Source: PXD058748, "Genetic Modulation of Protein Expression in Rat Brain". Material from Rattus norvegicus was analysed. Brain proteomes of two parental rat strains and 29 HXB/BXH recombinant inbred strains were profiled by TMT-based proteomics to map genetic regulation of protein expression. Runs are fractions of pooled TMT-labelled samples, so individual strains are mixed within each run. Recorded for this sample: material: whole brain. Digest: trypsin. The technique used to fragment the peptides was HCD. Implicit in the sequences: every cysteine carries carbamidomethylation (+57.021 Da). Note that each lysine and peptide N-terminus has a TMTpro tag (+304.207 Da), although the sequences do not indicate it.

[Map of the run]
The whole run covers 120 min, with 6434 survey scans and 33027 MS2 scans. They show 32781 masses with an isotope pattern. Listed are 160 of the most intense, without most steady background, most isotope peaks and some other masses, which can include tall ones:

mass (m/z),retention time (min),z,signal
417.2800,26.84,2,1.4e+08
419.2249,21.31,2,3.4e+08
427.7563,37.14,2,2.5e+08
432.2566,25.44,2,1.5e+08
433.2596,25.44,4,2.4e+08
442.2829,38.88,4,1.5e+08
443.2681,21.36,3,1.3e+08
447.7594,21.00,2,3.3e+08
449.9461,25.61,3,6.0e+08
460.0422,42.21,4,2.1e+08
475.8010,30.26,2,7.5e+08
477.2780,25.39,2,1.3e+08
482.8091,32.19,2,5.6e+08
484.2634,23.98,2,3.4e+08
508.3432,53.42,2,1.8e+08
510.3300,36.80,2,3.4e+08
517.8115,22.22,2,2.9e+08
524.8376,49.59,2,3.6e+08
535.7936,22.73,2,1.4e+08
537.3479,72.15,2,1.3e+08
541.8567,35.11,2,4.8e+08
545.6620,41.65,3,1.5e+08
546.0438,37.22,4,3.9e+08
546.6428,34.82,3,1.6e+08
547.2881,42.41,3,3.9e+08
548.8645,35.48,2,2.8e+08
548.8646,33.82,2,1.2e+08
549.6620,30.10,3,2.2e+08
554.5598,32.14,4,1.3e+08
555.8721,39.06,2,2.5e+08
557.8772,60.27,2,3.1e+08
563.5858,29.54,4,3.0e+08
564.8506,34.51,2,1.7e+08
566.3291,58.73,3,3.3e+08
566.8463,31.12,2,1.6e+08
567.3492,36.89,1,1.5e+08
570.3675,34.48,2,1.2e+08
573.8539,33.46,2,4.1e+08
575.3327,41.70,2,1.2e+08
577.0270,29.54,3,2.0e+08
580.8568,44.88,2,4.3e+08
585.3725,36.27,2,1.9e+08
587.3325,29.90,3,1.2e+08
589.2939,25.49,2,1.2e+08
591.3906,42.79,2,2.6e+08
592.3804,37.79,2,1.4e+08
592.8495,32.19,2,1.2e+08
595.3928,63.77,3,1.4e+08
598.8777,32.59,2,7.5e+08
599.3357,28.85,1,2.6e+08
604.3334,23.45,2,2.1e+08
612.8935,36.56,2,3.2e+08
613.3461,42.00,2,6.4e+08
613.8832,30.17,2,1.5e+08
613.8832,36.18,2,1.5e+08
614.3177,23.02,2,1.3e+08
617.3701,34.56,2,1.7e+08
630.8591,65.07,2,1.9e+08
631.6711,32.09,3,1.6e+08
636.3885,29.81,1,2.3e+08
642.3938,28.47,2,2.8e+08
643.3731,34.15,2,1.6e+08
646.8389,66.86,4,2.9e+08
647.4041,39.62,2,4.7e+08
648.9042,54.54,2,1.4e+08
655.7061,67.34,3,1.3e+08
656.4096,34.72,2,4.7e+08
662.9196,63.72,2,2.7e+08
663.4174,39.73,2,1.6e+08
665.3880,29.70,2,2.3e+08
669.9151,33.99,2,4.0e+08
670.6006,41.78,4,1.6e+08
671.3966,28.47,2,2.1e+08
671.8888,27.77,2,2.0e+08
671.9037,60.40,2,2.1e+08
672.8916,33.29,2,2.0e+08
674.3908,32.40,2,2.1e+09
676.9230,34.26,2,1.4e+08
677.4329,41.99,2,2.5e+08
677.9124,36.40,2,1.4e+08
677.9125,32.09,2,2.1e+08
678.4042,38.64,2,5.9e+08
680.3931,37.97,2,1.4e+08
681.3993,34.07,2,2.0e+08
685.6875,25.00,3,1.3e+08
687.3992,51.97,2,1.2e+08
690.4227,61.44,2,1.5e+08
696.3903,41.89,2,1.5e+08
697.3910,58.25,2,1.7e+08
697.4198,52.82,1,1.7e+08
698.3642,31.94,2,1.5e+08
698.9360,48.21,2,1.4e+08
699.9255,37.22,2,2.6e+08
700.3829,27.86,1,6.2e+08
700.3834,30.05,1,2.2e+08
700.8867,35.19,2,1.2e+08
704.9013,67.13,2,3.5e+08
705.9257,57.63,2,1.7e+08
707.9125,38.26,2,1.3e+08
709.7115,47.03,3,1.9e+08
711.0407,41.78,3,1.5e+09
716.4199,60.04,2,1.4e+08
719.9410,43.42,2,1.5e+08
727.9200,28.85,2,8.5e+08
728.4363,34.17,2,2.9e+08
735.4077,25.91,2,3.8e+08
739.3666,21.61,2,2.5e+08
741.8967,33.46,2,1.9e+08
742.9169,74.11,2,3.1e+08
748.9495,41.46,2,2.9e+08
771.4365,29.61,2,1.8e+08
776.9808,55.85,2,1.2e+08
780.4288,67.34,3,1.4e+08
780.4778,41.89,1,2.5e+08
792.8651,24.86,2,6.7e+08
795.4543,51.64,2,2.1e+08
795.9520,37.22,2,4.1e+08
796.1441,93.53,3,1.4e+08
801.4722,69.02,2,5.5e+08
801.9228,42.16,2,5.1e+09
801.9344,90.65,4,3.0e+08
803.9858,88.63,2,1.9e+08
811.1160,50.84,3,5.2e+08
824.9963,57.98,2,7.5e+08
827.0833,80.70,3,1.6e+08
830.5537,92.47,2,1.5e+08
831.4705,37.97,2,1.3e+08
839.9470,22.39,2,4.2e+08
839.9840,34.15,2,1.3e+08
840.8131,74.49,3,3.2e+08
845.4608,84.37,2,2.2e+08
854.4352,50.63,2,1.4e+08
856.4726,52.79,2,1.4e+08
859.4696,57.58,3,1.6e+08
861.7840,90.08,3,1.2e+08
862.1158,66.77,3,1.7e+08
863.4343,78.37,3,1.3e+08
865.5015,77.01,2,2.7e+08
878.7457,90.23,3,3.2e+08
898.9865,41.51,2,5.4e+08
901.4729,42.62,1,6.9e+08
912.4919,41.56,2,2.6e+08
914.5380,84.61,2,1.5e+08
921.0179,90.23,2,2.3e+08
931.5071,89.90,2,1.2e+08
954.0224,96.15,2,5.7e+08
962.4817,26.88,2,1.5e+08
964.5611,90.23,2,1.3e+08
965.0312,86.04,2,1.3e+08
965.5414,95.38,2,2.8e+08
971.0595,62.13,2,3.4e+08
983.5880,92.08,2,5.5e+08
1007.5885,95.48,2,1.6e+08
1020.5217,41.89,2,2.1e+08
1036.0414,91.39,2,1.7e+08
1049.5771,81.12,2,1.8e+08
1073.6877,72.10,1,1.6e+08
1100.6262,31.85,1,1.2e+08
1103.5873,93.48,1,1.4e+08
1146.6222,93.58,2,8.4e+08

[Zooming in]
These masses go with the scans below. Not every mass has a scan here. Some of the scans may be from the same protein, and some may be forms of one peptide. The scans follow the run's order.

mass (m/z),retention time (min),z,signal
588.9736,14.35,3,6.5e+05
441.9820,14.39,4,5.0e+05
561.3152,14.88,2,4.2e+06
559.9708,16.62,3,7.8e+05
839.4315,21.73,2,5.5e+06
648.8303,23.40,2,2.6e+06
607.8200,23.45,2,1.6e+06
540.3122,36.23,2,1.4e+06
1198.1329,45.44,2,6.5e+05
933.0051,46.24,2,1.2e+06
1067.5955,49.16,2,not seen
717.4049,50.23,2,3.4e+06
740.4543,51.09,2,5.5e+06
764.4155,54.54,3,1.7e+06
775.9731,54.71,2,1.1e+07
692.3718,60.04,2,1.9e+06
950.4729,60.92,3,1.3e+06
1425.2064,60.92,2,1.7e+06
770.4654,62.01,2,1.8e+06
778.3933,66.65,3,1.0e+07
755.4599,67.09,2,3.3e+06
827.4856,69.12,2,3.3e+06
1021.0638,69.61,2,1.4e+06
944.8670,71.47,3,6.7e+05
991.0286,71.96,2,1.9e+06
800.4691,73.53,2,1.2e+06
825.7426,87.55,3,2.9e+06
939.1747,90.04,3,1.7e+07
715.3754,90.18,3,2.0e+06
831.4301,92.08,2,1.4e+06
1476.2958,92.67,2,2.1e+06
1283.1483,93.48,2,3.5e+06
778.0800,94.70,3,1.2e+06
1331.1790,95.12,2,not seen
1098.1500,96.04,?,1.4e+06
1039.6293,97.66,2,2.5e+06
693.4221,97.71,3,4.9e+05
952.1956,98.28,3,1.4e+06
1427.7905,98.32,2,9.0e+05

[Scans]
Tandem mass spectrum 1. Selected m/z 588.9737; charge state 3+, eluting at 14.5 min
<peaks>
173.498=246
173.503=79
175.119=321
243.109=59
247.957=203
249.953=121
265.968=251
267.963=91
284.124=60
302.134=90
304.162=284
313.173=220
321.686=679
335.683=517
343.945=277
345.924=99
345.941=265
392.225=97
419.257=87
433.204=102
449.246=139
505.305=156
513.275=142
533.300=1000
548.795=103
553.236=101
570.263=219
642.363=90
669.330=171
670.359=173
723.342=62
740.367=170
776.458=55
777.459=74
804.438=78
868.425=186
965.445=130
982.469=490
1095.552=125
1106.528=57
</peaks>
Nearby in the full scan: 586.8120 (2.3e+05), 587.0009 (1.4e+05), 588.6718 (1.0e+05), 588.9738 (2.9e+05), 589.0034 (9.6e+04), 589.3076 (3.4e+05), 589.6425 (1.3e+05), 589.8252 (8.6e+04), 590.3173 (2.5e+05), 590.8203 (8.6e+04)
Putative IDs:
1) NNHLNQAVHEER 0.99
Peaks accounted for: 175.119 -> y1, 243.109 -> NQ internal, 304.162 -> y2, 335.683 -> b3++, 392.225 -> b4++, 419.257 -> b1, 433.204 -> y3, 449.246 -> b5++, 505.305 -> a2, 513.275 -> b6++, 533.300 -> b2, 548.795 -> b7++, 553.236 -> y4-NH3, 570.263 -> y4, 642.363 -> a3, 669.330 -> y5, 670.359 -> b3, 723.342 -> y6-NH3, 740.367 -> y6, 868.425 -> y7, 965.445 -> y8-NH3, 982.469 -> y8, 1095.552 -> y9

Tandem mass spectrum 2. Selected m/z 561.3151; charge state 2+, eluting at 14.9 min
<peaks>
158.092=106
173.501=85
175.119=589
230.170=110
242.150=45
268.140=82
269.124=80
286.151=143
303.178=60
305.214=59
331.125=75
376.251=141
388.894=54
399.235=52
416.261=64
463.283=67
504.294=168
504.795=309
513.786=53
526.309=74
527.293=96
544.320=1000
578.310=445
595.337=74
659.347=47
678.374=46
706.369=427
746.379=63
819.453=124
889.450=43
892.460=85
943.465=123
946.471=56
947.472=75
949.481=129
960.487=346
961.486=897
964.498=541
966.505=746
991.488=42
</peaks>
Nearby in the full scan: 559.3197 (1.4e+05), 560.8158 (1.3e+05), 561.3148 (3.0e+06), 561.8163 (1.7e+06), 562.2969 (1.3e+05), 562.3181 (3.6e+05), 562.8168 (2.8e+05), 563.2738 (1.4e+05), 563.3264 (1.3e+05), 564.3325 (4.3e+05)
Putative IDs:
1) ASDQLQR 0.99
Peaks accounted for: 158.092 -> y1-NH3, 175.119 -> y1, 242.150 -> QL internal, 286.151 -> y2-NH3, 303.178 -> y2, 305.214 -> cleaved tag, 331.125 -> SDQ internal, 376.251 -> b1, 399.235 -> y3-NH3, 416.261 -> y3, 463.283 -> b2, 526.309 -> y4-H2O, 527.293 -> y4-NH3, 544.320 -> y4, 578.310 -> b3, 659.347 -> y5, 678.374 -> a4, 706.369 -> b4, 746.379 -> y6, 819.453 -> b5

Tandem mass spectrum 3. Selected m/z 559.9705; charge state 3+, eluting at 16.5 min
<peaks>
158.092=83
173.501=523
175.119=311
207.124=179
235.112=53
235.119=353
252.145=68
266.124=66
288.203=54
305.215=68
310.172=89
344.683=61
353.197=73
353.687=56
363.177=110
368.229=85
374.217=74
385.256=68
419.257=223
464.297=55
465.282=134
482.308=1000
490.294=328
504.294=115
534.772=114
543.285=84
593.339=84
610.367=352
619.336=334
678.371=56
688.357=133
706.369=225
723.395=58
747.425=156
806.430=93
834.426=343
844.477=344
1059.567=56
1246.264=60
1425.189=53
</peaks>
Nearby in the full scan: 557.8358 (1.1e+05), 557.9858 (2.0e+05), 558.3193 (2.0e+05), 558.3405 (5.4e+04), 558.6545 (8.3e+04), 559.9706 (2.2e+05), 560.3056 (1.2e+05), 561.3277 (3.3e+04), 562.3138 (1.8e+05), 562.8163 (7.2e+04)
Putative IDs:
1) NAESQPHQPPLR 0.99
Peaks accounted for: 158.092 -> y1-NH3, 175.119 -> y1, 207.124 -> PH-CO internal, 235.119 -> PH internal, 266.124 -> HQ internal, 288.203 -> y2, 305.215 -> cleaved tag, 363.177 -> QPH internal, 368.229 -> y3-NH3, 374.217 -> y6++, 385.256 -> y3, 419.257 -> b1, 464.297 -> y4-H2O, 465.282 -> y4-NH3, 482.308 -> y4, 490.294 -> b2, 534.772 -> b7++, 593.339 -> y5-NH3, 610.367 -> y5, 619.336 -> b3, 678.371 -> a4, 688.357 -> b4-H2O, 706.369 -> b4, 747.425 -> y6, 806.430 -> a5, 834.426 -> b5, 844.477 -> y7, 1059.567 -> y9

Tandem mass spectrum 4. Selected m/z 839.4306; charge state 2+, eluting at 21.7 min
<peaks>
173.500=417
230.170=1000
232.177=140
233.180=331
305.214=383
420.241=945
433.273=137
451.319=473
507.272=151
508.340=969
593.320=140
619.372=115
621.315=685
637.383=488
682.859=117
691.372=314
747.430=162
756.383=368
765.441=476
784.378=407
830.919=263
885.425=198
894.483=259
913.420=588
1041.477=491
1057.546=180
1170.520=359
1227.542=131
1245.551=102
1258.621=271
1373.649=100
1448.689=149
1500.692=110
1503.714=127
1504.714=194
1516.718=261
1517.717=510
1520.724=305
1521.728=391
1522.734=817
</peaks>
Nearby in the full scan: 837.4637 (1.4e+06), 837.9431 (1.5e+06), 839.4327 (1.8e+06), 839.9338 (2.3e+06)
Putative IDs:
1) DSNYEQEGK 0.99
Peaks accounted for: 305.214 -> cleaved tag, 420.241 -> b1, 451.319 -> y1, 507.272 -> b2, 508.340 -> y2, 593.320 -> a3, 619.372 -> y3-H2O, 621.315 -> b3, 637.383 -> y3, 747.430 -> y4-H2O, 756.383 -> a4, 765.441 -> y4, 784.378 -> b4, 830.919 -> precursor-NH3++, 885.425 -> a5, 894.483 -> y5, 913.420 -> b5, 1041.477 -> b6, 1057.546 -> y6, 1170.520 -> b7, 1227.542 -> b8, 1258.621 -> y8

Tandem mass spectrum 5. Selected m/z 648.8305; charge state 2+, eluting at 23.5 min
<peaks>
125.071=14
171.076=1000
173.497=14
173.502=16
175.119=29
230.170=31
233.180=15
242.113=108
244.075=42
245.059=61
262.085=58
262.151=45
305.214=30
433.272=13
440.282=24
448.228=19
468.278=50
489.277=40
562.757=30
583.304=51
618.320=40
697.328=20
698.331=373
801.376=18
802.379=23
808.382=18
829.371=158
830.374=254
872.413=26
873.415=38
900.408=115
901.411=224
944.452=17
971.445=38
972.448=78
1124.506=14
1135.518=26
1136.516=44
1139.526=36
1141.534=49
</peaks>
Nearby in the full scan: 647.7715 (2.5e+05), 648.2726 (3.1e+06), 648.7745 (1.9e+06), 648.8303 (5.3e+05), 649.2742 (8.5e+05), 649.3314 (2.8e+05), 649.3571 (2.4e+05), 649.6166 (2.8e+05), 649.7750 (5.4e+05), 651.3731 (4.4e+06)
Putative IDs:
1) MQEDLNSR 0.90
Peaks accounted for: 175.119 -> y1, 262.151 -> y2, 305.214 -> cleaved tag, 489.277 -> y4, 808.382 -> b4

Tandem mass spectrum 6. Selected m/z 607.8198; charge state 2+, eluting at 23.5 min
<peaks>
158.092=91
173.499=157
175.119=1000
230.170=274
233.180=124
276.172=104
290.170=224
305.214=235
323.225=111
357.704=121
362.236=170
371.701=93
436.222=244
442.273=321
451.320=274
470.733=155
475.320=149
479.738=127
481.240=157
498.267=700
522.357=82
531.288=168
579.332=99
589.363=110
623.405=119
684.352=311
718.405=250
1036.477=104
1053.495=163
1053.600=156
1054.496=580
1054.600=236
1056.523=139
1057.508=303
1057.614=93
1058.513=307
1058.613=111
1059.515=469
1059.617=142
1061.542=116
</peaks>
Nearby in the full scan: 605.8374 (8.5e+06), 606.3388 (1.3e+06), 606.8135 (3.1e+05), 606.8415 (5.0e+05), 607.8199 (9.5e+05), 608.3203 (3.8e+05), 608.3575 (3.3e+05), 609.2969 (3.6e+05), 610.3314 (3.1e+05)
Putative IDs:
1) YSEIQDR 0.85
Peaks accounted for: 158.092 -> y1-NH3, 175.119 -> y1, 305.214 -> cleaved tag, 531.288 -> y4, 684.352 -> b3

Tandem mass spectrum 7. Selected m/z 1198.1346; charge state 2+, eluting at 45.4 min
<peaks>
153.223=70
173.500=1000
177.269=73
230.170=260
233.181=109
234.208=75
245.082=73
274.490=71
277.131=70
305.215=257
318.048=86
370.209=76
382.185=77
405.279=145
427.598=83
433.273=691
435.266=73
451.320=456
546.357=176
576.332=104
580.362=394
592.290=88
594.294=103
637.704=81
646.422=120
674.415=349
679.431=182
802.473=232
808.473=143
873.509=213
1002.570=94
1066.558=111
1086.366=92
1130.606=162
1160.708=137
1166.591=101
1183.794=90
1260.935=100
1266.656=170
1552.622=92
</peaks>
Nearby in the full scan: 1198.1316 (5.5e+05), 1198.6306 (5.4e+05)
Putative IDs:
1) QLQQAQEAGAEEEVEK 0.99
Peaks accounted for: 305.215 -> cleaved tag, 370.209 -> LQQ internal, 405.279 -> a1, 433.273 -> b1, 451.320 -> y1, 546.357 -> b2, 580.362 -> y2, 646.422 -> a3, 674.415 -> b3, 679.431 -> y3, 802.473 -> b4, 808.473 -> y4, 873.509 -> b5, 1066.558 -> y6, 1130.606 -> b7

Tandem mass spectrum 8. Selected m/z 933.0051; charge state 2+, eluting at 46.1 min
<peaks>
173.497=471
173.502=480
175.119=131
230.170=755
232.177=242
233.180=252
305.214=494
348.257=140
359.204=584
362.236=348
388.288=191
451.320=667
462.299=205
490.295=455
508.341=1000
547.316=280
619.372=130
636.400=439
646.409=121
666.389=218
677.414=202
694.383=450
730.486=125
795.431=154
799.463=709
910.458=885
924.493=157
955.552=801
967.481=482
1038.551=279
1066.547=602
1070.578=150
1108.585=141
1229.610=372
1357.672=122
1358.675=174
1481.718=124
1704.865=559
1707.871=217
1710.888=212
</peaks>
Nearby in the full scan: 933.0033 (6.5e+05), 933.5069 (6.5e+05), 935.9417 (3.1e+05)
Putative IDs:
1) GQGFTDGVYQGK 0.99
Peaks accounted for: 305.214 -> cleaved tag, 362.236 -> b1, 451.320 -> y1, 462.299 -> a2, 490.295 -> b2, 508.341 -> y2, 547.316 -> b3, 619.372 -> y3-NH3, 636.400 -> y3, 666.389 -> a4, 694.383 -> b4, 795.431 -> b5, 799.463 -> y4, 910.458 -> b6, 924.493 -> precursor-NH3++, 955.552 -> y6, 967.481 -> b7, 1038.551 -> a8, 1066.547 -> b8, 1070.578 -> y7, 1229.610 -> b9, 1357.672 -> b10, 1358.675 -> b10 isotope

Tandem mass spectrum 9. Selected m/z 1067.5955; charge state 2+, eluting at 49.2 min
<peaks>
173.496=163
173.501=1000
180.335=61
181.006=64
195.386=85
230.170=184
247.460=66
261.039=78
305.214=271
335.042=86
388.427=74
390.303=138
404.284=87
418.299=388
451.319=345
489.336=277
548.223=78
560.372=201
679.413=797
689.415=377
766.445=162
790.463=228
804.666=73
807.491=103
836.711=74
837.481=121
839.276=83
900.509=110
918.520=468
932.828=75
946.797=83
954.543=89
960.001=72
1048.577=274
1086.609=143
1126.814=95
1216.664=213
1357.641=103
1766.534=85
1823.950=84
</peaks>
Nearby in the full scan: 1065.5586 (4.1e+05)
Putative IDs:
1) LAAETQPAPNASPMK 0.99
Peaks accounted for: 305.214 -> cleaved tag, 390.303 -> a1, 418.299 -> b1, 451.319 -> y1, 489.336 -> b2, 560.372 -> b3, 679.413 -> y3, 689.415 -> b4, 766.445 -> y4, 790.463 -> b5, 837.481 -> y5, 900.509 -> b6-H2O, 918.520 -> b6, 1048.577 -> y7, 1086.609 -> b8, 1216.664 -> y9

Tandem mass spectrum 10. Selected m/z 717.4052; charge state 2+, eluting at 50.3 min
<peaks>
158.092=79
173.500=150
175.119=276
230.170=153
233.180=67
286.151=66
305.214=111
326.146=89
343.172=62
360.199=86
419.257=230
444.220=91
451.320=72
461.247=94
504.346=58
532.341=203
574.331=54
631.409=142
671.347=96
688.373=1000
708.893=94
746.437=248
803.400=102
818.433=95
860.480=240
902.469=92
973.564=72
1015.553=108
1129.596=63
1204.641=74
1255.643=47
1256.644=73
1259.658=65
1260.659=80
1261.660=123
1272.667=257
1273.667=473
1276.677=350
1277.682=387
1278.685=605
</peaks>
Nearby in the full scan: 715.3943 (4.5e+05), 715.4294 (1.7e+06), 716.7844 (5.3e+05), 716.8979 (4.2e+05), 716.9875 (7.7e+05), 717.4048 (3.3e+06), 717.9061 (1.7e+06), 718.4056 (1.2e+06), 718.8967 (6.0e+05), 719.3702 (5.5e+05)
Putative IDs:
1) NLVDNITGQR 0.99
Peaks accounted for: 158.092 -> y1-NH3, 175.119 -> y1, 286.151 -> y2-NH3, 305.214 -> cleaved tag, 343.172 -> y3-NH3, 360.199 -> y3, 419.257 -> b1, 444.220 -> y4-NH3, 461.247 -> y4, 504.346 -> a2, 532.341 -> b2, 574.331 -> y5, 631.409 -> b3, 671.347 -> y6-NH3, 688.373 -> y6, 708.893 -> precursor-NH3++, 746.437 -> b4, 803.400 -> y7, 860.480 -> b5, 902.469 -> y8, 973.564 -> b6, 1015.553 -> y9

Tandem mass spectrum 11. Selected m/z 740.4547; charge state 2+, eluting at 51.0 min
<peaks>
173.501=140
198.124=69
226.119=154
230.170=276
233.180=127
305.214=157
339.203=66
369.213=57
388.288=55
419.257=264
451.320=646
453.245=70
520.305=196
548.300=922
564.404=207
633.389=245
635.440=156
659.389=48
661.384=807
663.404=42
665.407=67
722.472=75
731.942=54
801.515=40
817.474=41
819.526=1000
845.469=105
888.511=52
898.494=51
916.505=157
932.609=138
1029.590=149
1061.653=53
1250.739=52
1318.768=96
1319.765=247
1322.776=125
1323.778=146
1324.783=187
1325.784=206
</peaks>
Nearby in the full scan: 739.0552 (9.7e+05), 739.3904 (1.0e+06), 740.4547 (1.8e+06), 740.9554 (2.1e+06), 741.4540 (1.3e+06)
Putative IDs:
1) NELPSAIK 0.99
Peaks accounted for: 305.214 -> cleaved tag, 369.213 -> LPSA internal, 419.257 -> b1, 451.320 -> y1, 520.305 -> a2, 548.300 -> b2, 564.404 -> y2, 633.389 -> a3, 635.440 -> y3, 661.384 -> b3, 722.472 -> y4, 731.942 -> precursor-NH3++, 801.515 -> y5-H2O, 817.474 -> a5, 819.526 -> y5, 845.469 -> b5, 888.511 -> a6, 898.494 -> b6-H2O, 916.505 -> b6, 932.609 -> y6, 1029.590 -> b7, 1061.653 -> y7

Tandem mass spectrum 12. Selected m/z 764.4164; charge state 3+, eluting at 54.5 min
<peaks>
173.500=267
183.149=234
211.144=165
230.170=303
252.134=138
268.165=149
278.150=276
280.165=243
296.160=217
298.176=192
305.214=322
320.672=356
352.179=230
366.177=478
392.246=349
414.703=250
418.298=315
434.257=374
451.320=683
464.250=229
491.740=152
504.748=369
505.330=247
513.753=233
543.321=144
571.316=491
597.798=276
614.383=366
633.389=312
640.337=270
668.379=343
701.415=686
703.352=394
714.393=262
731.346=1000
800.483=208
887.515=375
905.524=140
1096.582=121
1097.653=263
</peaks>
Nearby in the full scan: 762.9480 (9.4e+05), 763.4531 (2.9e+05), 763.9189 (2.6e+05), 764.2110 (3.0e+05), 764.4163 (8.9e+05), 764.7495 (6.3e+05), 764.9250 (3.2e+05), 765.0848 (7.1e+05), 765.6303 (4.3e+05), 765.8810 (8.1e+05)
Putative IDs:
1) EHCPPTPAPLSVSYK 0.99
Peaks accounted for: 183.149 -> PL-CO internal, 211.144 -> PL internal, 278.150 -> PPT-H2O internal, 280.165 -> PLS-H2O internal, 296.160 -> PPT internal, 298.176 -> PLS internal, 305.214 -> cleaved tag, 366.177 -> b3++, 414.703 -> b4++, 434.257 -> b1, 451.320 -> y1, 464.250 -> PPTPA internal, 504.748 -> b6-H2O++, 513.753 -> b6++, 543.321 -> a2, 571.316 -> b2, 597.798 -> b8++, 614.383 -> y2, 701.415 -> y3, 703.352 -> a3, 731.346 -> b3, 800.483 -> y4, 887.515 -> y5, 1097.653 -> y7

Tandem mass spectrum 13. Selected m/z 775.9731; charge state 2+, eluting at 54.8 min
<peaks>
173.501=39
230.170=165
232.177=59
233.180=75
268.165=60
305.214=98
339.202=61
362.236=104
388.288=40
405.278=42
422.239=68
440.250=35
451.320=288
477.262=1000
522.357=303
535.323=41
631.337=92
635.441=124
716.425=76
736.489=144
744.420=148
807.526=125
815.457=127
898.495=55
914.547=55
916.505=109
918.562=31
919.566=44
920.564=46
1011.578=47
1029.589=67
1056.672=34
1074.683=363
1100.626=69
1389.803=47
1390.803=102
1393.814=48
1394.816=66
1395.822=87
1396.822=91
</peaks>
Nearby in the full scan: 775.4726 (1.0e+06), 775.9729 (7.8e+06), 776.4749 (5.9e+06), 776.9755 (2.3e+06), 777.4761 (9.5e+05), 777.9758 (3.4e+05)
Putative IDs:
1) GDPGLATIAK 0.99
Peaks accounted for: 268.165 -> PGL internal, 305.214 -> cleaved tag, 339.202 -> PGLA internal, 362.236 -> b1, 440.250 -> PGLAT internal, 451.320 -> y1, 477.262 -> b2, 522.357 -> y2, 631.337 -> b4, 635.441 -> y3, 716.425 -> a5, 736.489 -> y4, 744.420 -> b5, 807.526 -> y5, 815.457 -> b6, 898.495 -> b7-H2O, 916.505 -> b7, 1011.578 -> b8-H2O, 1029.589 -> b8, 1056.672 -> y8-H2O, 1074.683 -> y8, 1100.626 -> b9

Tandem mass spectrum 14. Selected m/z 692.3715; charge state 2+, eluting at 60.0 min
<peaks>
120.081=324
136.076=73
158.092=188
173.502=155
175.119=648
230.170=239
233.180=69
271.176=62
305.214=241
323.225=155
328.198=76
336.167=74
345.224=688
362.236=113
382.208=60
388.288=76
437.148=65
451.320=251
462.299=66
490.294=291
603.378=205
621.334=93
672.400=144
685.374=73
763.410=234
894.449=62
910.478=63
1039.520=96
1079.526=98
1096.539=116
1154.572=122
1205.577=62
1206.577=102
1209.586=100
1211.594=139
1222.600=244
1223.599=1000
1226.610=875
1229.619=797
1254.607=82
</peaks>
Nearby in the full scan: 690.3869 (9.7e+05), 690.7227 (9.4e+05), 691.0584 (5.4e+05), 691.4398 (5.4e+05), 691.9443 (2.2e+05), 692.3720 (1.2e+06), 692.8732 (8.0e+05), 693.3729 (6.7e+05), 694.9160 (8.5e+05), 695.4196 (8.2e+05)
Putative IDs:
1) GQLCFEGLR 0.99
Peaks accounted for: 120.081 -> immonium F, 158.092 -> y1-NH3, 175.119 -> y1, 271.176 -> y2-NH3, 305.214 -> cleaved tag, 328.198 -> y3-NH3, 345.224 -> y3, 362.236 -> b1, 437.148 -> CFE internal, 462.299 -> a2, 490.294 -> b2, 603.378 -> b3, 621.334 -> y5, 763.410 -> b4, 894.449 -> y7, 910.478 -> b5, 1039.520 -> b6, 1096.539 -> b7

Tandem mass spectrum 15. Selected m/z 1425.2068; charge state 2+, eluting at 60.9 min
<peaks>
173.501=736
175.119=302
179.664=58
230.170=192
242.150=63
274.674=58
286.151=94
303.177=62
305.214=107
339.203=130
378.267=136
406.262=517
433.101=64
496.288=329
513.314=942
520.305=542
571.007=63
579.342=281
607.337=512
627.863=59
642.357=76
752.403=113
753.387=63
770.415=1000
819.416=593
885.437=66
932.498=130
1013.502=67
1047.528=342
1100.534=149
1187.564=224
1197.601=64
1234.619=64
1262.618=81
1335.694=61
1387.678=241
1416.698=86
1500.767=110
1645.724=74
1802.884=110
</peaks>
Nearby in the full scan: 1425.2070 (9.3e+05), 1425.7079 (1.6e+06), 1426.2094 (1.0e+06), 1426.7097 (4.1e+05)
Putative IDs:
1) TNSPDLDSQSLSLSSGADQEPLQR 0.99
Peaks accounted for: 175.119 -> y1, 242.150 -> LQ internal, 286.151 -> y2-NH3, 303.177 -> y2, 305.214 -> cleaved tag, 339.203 -> PLQ internal, 378.267 -> a1, 406.262 -> b1, 496.288 -> y4-NH3, 513.314 -> y4, 520.305 -> b2, 579.342 -> a3, 607.337 -> b3, 642.357 -> y5, 752.403 -> y6-H2O, 753.387 -> y6-NH3, 770.415 -> y6, 819.416 -> b5, 885.437 -> y7, 932.498 -> b6, 1013.502 -> y9, 1047.528 -> b7, 1100.534 -> y10, 1187.564 -> y11, 1234.619 -> a9, 1262.618 -> b9, 1387.678 -> y13, 1416.698 -> precursor-NH3++, 1500.767 -> y14, 1802.884 -> y17

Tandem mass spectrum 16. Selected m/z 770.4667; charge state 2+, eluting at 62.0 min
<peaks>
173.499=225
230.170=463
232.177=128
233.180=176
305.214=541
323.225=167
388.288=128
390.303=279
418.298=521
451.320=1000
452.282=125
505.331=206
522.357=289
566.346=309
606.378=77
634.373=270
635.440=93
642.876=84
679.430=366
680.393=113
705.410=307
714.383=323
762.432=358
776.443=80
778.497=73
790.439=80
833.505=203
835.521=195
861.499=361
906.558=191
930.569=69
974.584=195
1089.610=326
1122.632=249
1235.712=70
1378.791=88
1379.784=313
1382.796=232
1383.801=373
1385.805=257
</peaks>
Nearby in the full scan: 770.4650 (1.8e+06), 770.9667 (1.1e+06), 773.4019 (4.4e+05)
Putative IDs:
1) LSEAGVLDK 0.99
Peaks accounted for: 305.214 -> cleaved tag, 390.303 -> a1, 418.298 -> b1, 451.320 -> y1, 505.331 -> b2, 566.346 -> y2, 606.378 -> a3, 634.373 -> b3, 679.430 -> y3, 705.410 -> b4, 762.432 -> b5, 778.497 -> y4, 833.505 -> a6, 835.521 -> y5, 861.499 -> b6, 906.558 -> y6, 974.584 -> b7, 1089.610 -> b8, 1122.632 -> y8

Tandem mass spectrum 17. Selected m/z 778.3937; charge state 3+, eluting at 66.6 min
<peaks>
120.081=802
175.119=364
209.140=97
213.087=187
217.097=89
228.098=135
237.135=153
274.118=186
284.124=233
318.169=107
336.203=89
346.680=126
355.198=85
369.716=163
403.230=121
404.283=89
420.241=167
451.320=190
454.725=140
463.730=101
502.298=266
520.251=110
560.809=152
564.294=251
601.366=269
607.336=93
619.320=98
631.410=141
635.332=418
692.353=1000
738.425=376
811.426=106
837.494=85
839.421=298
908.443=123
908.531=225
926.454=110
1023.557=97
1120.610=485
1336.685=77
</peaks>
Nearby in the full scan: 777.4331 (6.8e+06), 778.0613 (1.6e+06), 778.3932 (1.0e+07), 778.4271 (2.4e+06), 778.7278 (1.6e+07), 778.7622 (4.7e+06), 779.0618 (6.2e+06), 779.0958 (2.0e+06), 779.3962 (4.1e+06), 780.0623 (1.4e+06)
Putative IDs:
1) DSGAGFSASEPDAVHVVLDR 0.99
Peaks accounted for: 120.081 -> immonium F, 175.119 -> y1, 209.140 -> VH-CO internal, 213.087 -> PD internal, 237.135 -> VH internal, 284.124 -> PDA internal, 336.203 -> VHV internal, 369.716 -> y6++, 403.230 -> y3, 420.241 -> b1, 502.298 -> y4, 520.251 -> PDAVH internal, 560.809 -> y10++, 564.294 -> b3, 601.366 -> y5, 607.336 -> a4, 619.320 -> PDAVHV internal, 635.332 -> b4, 692.353 -> b5, 738.425 -> y6, 811.426 -> a6, 837.494 -> y7, 839.421 -> b6, 908.443 -> b7-H2O, 908.531 -> y8, 926.454 -> b7, 1023.557 -> y9, 1120.610 -> y10, 1336.685 -> y12

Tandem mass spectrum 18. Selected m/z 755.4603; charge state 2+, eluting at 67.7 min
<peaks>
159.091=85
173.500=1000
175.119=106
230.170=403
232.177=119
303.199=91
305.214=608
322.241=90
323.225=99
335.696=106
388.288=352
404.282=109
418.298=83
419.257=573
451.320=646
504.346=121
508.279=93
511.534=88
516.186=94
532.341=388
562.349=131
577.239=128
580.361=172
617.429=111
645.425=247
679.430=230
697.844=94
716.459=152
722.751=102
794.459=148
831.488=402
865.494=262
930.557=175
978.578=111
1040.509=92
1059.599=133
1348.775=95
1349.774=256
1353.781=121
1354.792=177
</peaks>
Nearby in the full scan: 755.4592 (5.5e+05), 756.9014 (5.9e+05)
Putative IDs:
1) NLIADVEK 0.99
Peaks accounted for: 305.214 -> cleaved tag, 419.257 -> b1, 451.320 -> y1, 504.346 -> a2, 532.341 -> b2, 562.349 -> y2-H2O, 580.361 -> y2, 617.429 -> a3, 645.425 -> b3, 679.430 -> y3, 716.459 -> b4, 794.459 -> y4, 831.488 -> b5, 865.494 -> y5, 930.557 -> b6, 978.578 -> y6, 1059.599 -> b7

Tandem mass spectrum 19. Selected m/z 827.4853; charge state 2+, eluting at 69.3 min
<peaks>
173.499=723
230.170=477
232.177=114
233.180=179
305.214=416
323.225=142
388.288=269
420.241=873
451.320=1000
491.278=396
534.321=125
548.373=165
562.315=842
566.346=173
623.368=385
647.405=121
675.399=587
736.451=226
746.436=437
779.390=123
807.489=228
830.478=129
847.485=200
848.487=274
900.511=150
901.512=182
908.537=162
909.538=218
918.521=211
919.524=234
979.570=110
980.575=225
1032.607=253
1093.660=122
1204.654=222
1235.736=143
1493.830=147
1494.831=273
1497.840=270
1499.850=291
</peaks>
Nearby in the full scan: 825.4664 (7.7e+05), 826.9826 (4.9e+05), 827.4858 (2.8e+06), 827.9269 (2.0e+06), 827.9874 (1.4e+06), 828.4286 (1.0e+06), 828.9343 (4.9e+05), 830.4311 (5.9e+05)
Putative IDs:
1) DAALATALGDK 0.99
Peaks accounted for: 305.214 -> cleaved tag, 420.241 -> b1, 451.320 -> y1, 491.278 -> b2, 534.321 -> a3, 562.315 -> b3, 566.346 -> y2, 623.368 -> y3, 647.405 -> a4, 675.399 -> b4, 736.451 -> y4, 746.436 -> b5, 807.489 -> y5, 847.485 -> b6, 900.511 -> b7-H2O, 908.537 -> y6, 918.521 -> b7, 919.524 -> b7 isotope, 979.570 -> y7

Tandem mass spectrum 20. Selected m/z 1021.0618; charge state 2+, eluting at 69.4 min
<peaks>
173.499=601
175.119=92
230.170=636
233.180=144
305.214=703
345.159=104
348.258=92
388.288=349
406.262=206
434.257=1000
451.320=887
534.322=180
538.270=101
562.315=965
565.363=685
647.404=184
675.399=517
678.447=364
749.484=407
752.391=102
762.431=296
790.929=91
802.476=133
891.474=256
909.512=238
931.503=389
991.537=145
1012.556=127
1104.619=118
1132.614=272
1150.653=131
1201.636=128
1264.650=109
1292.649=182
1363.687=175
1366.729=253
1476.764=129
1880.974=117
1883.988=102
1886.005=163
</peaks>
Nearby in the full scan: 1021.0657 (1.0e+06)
Putative IDs:
1) EQISEQLCALNK 0.99
Peaks accounted for: 305.214 -> cleaved tag, 345.159 -> LCA internal, 406.262 -> a1, 434.257 -> b1, 451.320 -> y1, 534.322 -> a2, 562.315 -> b2, 565.363 -> y2, 647.404 -> a3, 675.399 -> b3, 678.447 -> y3, 749.484 -> y4, 762.431 -> b4, 891.474 -> b5, 909.512 -> y5, 1012.556 -> precursor-NH3++, 1104.619 -> a7, 1132.614 -> b7, 1150.653 -> y7, 1264.650 -> a8, 1292.649 -> b8, 1363.687 -> b9, 1366.729 -> y9, 1476.764 -> b10

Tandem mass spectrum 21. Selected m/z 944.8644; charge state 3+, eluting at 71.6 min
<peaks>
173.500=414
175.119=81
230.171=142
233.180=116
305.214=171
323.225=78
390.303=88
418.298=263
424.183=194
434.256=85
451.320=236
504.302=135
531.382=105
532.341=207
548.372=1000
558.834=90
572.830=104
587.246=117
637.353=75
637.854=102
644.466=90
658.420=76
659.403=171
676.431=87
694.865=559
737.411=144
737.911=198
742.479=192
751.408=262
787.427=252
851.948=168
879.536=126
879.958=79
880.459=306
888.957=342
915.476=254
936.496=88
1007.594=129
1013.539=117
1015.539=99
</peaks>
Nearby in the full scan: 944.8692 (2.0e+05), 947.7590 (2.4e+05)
Putative IDs:
1) INPLHQHEDIAEGAITIQPK 0.99
Peaks accounted for: 305.214 -> cleaved tag, 390.303 -> a1, 418.298 -> b1, 451.320 -> y1, 504.302 -> b6++, 532.341 -> b2, 548.372 -> y2, 572.830 -> b7++, 637.353 -> b8++, 637.854 -> b8++ isotope, 658.420 -> y3-H2O, 659.403 -> y3-NH3, 676.431 -> y3, 694.865 -> b9++, 742.479 -> b4, 751.408 -> b10++, 879.536 -> b5, 879.958 -> b13++, 915.476 -> b14++, 1007.594 -> b6, 1013.539 -> b16-H2O++

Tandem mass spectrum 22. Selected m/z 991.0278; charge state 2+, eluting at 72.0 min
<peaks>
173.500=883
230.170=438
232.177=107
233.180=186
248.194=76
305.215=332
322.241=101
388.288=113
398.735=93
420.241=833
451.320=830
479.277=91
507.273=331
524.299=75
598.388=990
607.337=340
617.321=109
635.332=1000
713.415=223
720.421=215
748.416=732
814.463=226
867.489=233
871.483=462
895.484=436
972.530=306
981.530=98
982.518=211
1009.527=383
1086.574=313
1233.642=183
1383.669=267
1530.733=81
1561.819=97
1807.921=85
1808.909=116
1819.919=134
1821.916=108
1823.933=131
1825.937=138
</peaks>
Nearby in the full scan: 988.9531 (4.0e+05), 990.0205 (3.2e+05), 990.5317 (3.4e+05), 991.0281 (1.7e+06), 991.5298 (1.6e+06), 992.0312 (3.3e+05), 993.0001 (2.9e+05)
Putative IDs:
1) DSQLFNTGTDFK 0.99
Peaks accounted for: 305.215 -> cleaved tag, 420.241 -> b1, 451.320 -> y1, 479.277 -> a2, 507.273 -> b2, 598.388 -> y2, 607.337 -> a3, 617.321 -> y8++, 635.332 -> b3, 713.415 -> y3, 720.421 -> a4, 748.416 -> b4, 814.463 -> y4, 867.489 -> a5, 871.483 -> y5, 895.484 -> b5, 972.530 -> y6, 981.530 -> a6, 982.518 -> precursor-NH3++, 1009.527 -> b6, 1086.574 -> y7, 1233.642 -> y8, 1383.669 -> b10, 1530.733 -> b11, 1561.819 -> y11

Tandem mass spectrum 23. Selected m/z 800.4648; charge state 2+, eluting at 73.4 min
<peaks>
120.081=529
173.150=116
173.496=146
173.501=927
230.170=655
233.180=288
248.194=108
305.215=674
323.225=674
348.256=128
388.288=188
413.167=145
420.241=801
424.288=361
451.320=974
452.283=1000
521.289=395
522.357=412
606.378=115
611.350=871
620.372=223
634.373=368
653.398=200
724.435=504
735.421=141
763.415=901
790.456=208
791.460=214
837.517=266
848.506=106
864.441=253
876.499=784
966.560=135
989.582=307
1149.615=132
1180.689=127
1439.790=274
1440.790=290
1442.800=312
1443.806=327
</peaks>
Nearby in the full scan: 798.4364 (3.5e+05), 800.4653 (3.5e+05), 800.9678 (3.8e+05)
Putative IDs:
1) DTLELICK 0.99
Peaks accounted for: 305.215 -> cleaved tag, 420.241 -> b1, 451.320 -> y1, 521.289 -> b2, 606.378 -> a3, 611.350 -> y2, 634.373 -> b3, 724.435 -> y3, 735.421 -> a4, 763.415 -> b4, 791.460 -> precursor-H2O++, 837.517 -> y4, 848.506 -> a5, 876.499 -> b5, 966.560 -> y5, 989.582 -> b6, 1149.615 -> b7, 1180.689 -> y7

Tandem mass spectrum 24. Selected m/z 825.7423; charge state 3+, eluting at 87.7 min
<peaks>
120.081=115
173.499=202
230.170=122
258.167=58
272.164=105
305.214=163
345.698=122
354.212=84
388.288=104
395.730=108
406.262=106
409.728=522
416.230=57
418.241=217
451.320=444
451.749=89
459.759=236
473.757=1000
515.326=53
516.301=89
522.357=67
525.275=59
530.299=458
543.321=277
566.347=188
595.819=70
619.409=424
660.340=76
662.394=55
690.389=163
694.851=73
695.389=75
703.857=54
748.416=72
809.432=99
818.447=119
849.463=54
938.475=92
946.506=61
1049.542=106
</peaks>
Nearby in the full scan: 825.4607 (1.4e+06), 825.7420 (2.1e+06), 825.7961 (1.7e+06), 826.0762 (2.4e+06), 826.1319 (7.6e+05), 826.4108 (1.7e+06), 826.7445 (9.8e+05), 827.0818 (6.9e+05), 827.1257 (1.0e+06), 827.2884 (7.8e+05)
Putative IDs:
1) THFQQLMESMENEDK 0.99
Peaks accounted for: 120.081 -> immonium F, 272.164 -> b2++, 305.214 -> cleaved tag, 345.698 -> b3++, 406.262 -> b1, 409.728 -> b4++, 451.320 -> y1, 473.757 -> b5++, 515.326 -> a2, 530.299 -> b6++, 543.321 -> b2, 566.347 -> y2, 595.819 -> b7++, 660.340 -> b8++, 662.394 -> a3, 690.389 -> b3, 694.851 -> b9-H2O++, 695.389 -> y3, 703.857 -> b9++, 809.432 -> y4, 818.447 -> b4, 938.475 -> y5, 946.506 -> b5
Probably mixed in: SLQDTAELLSLENHPAK [z=3] - 522.357 -> y2, 619.409 -> y3, 748.416 -> b4, 849.463 -> b5, 1049.542 -> b7

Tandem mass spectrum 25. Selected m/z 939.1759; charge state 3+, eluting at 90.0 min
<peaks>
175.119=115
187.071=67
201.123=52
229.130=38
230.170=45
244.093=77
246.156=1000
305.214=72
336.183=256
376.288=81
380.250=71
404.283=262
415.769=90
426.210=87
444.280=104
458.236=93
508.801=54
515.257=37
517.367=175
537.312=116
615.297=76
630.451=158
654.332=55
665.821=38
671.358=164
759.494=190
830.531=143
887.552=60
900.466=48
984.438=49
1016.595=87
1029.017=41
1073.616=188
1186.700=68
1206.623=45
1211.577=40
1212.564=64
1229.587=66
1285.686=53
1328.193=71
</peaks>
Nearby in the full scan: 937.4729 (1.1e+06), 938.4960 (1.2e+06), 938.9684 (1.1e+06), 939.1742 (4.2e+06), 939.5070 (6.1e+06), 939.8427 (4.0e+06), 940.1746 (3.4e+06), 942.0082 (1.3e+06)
Putative IDs:
1) VLLEAGEGLVTVTPTTGSDGRPDAR 0.99
Peaks accounted for: 175.119 -> y1, 187.071 -> GE internal, 201.123 -> VT internal, 229.130 -> y2-NH3, 244.093 -> GEG internal, 246.156 -> y2, 305.214 -> cleaved tag, 336.183 -> y6++, 376.288 -> a1, 404.283 -> b1, 426.210 -> DGRP internal, 458.236 -> y4, 517.367 -> b2, 615.297 -> y12++, 630.451 -> b3, 654.332 -> y6-NH3, 665.821 -> y13++, 671.358 -> y6, 759.494 -> b4, 830.531 -> b5, 887.552 -> b6, 900.466 -> y18++, 1016.595 -> b7, 1029.017 -> y21++, 1073.616 -> b8, 1186.700 -> b9, 1206.623 -> y24++, 1211.577 -> y12-H2O, 1212.564 -> y12-NH3, 1229.587 -> y12, 1285.686 -> b23++

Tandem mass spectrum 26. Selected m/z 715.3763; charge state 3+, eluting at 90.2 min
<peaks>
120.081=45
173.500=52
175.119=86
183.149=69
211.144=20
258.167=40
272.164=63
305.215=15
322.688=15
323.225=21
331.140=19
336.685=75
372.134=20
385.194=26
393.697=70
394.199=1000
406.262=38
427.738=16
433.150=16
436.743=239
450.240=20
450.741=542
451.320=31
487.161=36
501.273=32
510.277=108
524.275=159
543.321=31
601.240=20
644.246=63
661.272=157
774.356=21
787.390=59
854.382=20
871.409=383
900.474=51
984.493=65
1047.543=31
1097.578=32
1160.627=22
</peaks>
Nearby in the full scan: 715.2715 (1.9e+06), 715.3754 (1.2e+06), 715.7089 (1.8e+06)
Putative IDs:
1) THEDLFIIPIPNCDR 0.99
Peaks accounted for: 120.081 -> immonium F, 175.119 -> y1, 183.149 -> IP-CO internal, 211.144 -> IP internal, 272.164 -> b2++, 305.215 -> cleaved tag, 331.140 -> y5++, 336.685 -> b3++, 372.134 -> PNC internal, 385.194 -> b4-H2O++, 394.199 -> b4++, 406.262 -> b1, 433.150 -> y3-NH3, 450.741 -> b5++, 487.161 -> PNCD internal, 524.275 -> b6++, 543.321 -> b2, 644.246 -> y5-NH3, 661.272 -> y5, 774.356 -> y6, 787.390 -> b4, 854.382 -> y7-NH3, 871.409 -> y7, 900.474 -> b5, 984.493 -> y8, 1047.543 -> b6, 1097.578 -> y9, 1160.627 -> b7

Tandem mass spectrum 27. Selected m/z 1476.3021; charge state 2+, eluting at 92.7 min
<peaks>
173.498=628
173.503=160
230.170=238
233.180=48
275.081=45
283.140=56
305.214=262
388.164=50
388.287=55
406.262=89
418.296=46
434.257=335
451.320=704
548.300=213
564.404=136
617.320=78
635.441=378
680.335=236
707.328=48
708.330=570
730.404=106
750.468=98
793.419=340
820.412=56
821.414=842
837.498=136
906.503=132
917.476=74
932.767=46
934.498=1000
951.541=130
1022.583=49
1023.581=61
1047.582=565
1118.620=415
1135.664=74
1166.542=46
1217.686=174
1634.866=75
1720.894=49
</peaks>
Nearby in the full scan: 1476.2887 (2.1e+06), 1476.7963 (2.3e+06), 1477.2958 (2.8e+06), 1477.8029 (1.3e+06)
Putative IDs:
1) ENCLILAVTPANTDLANSDALK 0.99
Peaks accounted for: 275.081 -> NC internal, 283.140 -> PAN internal, 305.214 -> cleaved tag, 388.164 -> NCL internal, 406.262 -> a1, 434.257 -> b1, 451.320 -> y1, 548.300 -> b2, 564.404 -> y2, 635.441 -> y3, 680.335 -> a3, 708.330 -> b3, 750.468 -> y4, 793.419 -> a4, 821.414 -> b4, 837.498 -> y5, 906.503 -> a5, 917.476 -> b5-NH3, 934.498 -> b5, 951.541 -> y6, 1022.583 -> y7, 1023.581 -> y7 isotope, 1047.582 -> b6, 1118.620 -> b7, 1135.664 -> y8, 1217.686 -> b8

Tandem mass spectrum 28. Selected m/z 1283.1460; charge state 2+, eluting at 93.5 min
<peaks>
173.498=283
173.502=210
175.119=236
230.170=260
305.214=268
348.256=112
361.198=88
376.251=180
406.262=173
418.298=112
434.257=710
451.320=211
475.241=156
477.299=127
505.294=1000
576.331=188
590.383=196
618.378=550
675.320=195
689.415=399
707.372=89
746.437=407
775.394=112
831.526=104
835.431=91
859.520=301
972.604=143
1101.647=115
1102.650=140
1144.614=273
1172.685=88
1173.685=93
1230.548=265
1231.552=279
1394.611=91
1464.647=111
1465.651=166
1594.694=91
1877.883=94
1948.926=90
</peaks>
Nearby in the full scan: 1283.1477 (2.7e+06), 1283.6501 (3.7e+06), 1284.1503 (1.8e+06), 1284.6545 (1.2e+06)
Putative IDs:
1) EALAGLLEAYPNSQEAENWR 0.99
Peaks accounted for: 175.119 -> y1, 305.214 -> cleaved tag, 361.198 -> y2, 406.262 -> a1, 434.257 -> b1, 475.241 -> y3, 477.299 -> a2, 505.294 -> b2, 590.383 -> a3, 618.378 -> b3, 675.320 -> y5, 689.415 -> b4, 746.437 -> b5, 831.526 -> a6, 859.520 -> b6, 972.604 -> b7, 1101.647 -> b8, 1102.650 -> b8 isotope, 1172.685 -> b9, 1173.685 -> b9 isotope, 1230.548 -> y10, 1231.552 -> y10 isotope, 1464.647 -> y12, 1465.651 -> y12 isotope

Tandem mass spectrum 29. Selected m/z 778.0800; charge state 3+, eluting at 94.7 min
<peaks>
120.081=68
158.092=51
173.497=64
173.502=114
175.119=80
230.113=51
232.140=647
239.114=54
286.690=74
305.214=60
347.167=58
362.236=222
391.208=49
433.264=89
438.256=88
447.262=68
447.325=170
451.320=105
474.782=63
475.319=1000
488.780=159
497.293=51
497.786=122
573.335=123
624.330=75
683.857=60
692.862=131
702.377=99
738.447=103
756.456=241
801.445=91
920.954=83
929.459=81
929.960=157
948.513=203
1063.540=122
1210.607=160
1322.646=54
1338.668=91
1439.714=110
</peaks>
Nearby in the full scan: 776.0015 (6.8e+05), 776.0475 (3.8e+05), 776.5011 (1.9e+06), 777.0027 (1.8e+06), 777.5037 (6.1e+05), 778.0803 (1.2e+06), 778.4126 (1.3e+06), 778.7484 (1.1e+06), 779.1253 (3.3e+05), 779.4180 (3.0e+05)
Putative IDs:
1) GLPPSHTQFDFVELLDGR 0.99
Peaks accounted for: 120.081 -> immonium F, 158.092 -> y1-NH3, 175.119 -> y1, 230.113 -> TQ internal, 232.140 -> y2, 239.114 -> HT internal, 305.214 -> cleaved tag, 347.167 -> y3, 362.236 -> b1, 438.256 -> b6-H2O++, 447.262 -> b6++, 447.325 -> a2, 475.319 -> b2, 488.780 -> b7-H2O++, 497.786 -> b7++, 573.335 -> y5, 683.857 -> b10-H2O++, 692.862 -> b10++, 702.377 -> y6, 738.447 -> b5-H2O, 756.456 -> b5, 801.445 -> y7, 920.954 -> y16-NH3++, 929.459 -> y16++, 929.960 -> y16++ isotope, 948.513 -> y8, 1063.540 -> y9, 1210.607 -> y10, 1338.668 -> y11, 1439.714 -> y12

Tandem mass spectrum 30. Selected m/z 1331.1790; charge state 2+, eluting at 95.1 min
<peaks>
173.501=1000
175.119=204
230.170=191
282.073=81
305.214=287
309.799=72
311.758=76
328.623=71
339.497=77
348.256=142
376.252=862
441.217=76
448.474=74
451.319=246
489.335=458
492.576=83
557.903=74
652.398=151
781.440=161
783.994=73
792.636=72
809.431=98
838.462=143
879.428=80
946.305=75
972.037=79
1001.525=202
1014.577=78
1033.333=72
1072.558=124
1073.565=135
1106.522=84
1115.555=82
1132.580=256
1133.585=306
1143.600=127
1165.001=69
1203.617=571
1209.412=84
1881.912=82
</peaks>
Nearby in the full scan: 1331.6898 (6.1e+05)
Putative IDs:
1) ALYEGYAAVTDAPPECFLTLR 0.99
Peaks accounted for: 175.119 -> y1, 305.214 -> cleaved tag, 348.256 -> a1, 376.252 -> b1, 489.335 -> b2, 652.398 -> b3, 781.440 -> b4, 809.431 -> y6, 838.462 -> b5, 1001.525 -> b6, 1072.558 -> b7, 1073.565 -> b7 isotope, 1115.555 -> y9-NH3, 1132.580 -> y9, 1133.585 -> y9 isotope, 1143.600 -> b8, 1203.617 -> y10

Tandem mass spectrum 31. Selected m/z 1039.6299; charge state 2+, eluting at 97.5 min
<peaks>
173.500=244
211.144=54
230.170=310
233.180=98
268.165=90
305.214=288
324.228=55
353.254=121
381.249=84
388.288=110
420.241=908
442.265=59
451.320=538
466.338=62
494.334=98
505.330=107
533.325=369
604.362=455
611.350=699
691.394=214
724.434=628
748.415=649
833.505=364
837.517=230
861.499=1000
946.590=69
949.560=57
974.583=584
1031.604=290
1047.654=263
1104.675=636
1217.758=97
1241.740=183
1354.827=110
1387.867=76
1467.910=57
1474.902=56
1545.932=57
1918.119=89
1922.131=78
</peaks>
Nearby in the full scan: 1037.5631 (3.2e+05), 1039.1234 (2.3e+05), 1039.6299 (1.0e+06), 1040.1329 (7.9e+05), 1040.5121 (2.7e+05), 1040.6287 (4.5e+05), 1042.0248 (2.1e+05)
Putative IDs:
1) DIASGLIGPLILCK 0.99
Peaks accounted for: 211.144 -> PL internal, 268.165 -> IGP internal, 305.214 -> cleaved tag, 324.228 -> PLI internal, 381.249 -> LIGP internal, 420.241 -> b1, 451.320 -> y1, 505.330 -> a2, 533.325 -> b2, 604.362 -> b3, 611.350 -> y2, 691.394 -> b4, 724.434 -> y3, 748.415 -> b5, 833.505 -> a6, 837.517 -> y4, 861.499 -> b6, 946.590 -> a7, 974.583 -> b7, 1031.604 -> b8, 1047.654 -> y6, 1104.675 -> y7, 1217.758 -> y8, 1241.740 -> b10, 1354.827 -> b11, 1387.867 -> y10, 1467.910 -> b12, 1474.902 -> y11, 1545.932 -> y12

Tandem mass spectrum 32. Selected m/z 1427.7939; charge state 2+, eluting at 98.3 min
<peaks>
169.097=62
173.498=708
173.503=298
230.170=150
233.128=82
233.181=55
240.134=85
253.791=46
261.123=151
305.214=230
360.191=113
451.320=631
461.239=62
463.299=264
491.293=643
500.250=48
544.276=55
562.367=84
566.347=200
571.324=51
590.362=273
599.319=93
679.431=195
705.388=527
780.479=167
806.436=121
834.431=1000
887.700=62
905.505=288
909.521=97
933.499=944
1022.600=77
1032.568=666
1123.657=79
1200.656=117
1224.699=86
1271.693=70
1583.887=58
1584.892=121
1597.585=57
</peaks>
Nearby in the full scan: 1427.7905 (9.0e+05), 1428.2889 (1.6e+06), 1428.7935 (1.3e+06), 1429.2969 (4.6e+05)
Putative IDs:
1) WVDEVVPAAPYVTTLETLDK 0.99
Peaks accounted for: 169.097 -> PA internal, 233.128 -> PY-CO internal, 240.134 -> PAA internal, 261.123 -> PY internal, 305.214 -> cleaved tag, 360.191 -> PYV internal, 451.320 -> y1, 461.239 -> PYVT internal, 463.299 -> a1, 491.293 -> b1, 500.250 -> PAAPY internal, 562.367 -> a2, 566.347 -> y2, 590.362 -> b2, 599.319 -> PAAPYV internal, 679.431 -> y3, 705.388 -> b3, 780.479 -> y4, 806.436 -> a4, 834.431 -> b4, 905.505 -> a5, 909.521 -> y5, 933.499 -> b5, 1022.600 -> y6, 1032.568 -> b6, 1123.657 -> y7, 1200.656 -> b8, 1224.699 -> y8, 1271.693 -> b9, 1583.887 -> y11

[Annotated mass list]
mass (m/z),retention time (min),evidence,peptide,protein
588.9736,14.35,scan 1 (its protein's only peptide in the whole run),NNHLNQAVHEER,Ralbp1 (rests on one peptide)
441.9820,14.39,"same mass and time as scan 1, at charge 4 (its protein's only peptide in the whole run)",NNHLNQAVHEER,Ralbp1 (rests on one peptide)
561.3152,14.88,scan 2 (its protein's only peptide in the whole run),ASDQLQR,Stx12 (rests on one peptide)
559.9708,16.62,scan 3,NAESQPHQPPLR,a variant or close relative of Rims1
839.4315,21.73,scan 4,DSNYEQEGK,Grm7
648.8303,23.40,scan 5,MQEDLNSR,Macf1
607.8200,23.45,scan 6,YSEIQDR,Macf1
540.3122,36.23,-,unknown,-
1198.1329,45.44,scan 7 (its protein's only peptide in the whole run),QLQQAQEAGAEEEVEK,Fen1 (rests on one peptide)
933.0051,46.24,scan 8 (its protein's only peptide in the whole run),GQGFTDGVYQGK,Cyld (rests on one peptide)
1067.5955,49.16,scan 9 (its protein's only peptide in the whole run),LAAETQPAPNASPMK,Cacna1b (rests on one peptide)
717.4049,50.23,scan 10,NLVDNITGQR,Plec
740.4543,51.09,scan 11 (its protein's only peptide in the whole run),NELPSAIK,Slc38a1 (rests on one peptide)
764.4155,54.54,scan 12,EHCPPTPAPLSVSYK,Bltp3b
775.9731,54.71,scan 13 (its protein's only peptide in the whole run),GDPGLATIAK,Gabra1 (rests on one peptide)
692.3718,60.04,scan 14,GQLCFEGLR,Plec
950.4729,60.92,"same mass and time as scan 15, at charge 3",TNSPDLDSQSLSLSSGADQEPLQR,Ablim2
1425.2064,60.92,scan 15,TNSPDLDSQSLSLSSGADQEPLQR,Ablim2
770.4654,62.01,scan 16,LSEAGVLDK,a variant or close relative of Gria2
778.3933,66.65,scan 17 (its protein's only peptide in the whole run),DSGAGFSASEPDAVHVVLDR,Gatd1 (rests on one peptide)
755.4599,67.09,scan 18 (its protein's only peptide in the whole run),NLIADVEK,Elmod1 (rests on one peptide)
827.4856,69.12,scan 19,DAALATALGDK,Lmnb1
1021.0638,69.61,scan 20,EQISEQLCALNK,Macf1
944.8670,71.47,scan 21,INPLHQHEDIAEGAITIQPK,Grm7
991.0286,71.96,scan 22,DSQLFNTGTDFK,Bltp3b
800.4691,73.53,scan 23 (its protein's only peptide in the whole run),DTLELICK,Tiam1 (rests on one peptide)
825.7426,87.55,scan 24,THFQQLMESMENEDK,Macf1
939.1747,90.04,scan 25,VLLEAGEGLVTVTPTTGSDGRPDAR,Dpp3
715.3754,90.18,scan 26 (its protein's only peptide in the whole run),THEDLFIIPIPNCDR,Igfbp4 (rests on one peptide)
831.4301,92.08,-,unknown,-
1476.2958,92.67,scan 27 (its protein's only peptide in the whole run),ENCLILAVTPANTDLANSDALK,Dnm3 (rests on one peptide)
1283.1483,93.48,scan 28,EALAGLLEAYPNSQEAENWR,Macf1
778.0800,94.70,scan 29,GLPPSHTQFDFVELLDGR,Tenm4
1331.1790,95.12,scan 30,ALYEGYAAVTDAPPECFLTLR,Dpp3
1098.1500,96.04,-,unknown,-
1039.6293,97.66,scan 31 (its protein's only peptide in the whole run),DIASGLIGPLILCK,Cp (rests on one peptide)
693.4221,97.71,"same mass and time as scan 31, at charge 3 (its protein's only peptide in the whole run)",DIASGLIGPLILCK,Cp (rests on one peptide)
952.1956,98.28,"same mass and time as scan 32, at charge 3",WVDEVVPAAPYVTTLETLDK,Pcyt2
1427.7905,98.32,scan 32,WVDEVVPAAPYVTTLETLDK,Pcyt2

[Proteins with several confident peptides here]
- Scans 4 and 21: 2 peptides of Metabotropic glutamate receptor 7 (Grm7, P35400). These scans cover residues 320-339 and 399-407 of its 915 residues.
- Scans 5, 6, 20, 24 and 28: 5 peptides of Microtubule-actin cross-linking factor 1 (Macf1, D3ZHV2). These scans cover residues 1027-1041, 1505-1516, 2462-2481, 2483-2490 and 3476-3482 of its 5430 residues.
- Scans 10 and 14: 2 peptides of Plectin (Plec, P30427). These scans cover residues 3110-3118 and 4441-4450 of its 4687 residues.
- Scans 12 and 22: 2 peptides of Similar to CG31653-PA, isoform CRA_a (Bltp3b, A6IFS5). These scans cover residues 1087-1101 and 1359-1370 of its 1467 residues.
- Scans 25 and 30: 2 peptides of Dipeptidyl peptidase 3 (Dpp3, O55096). These scans cover residues 578-602 and 639-659 of its 738 residues.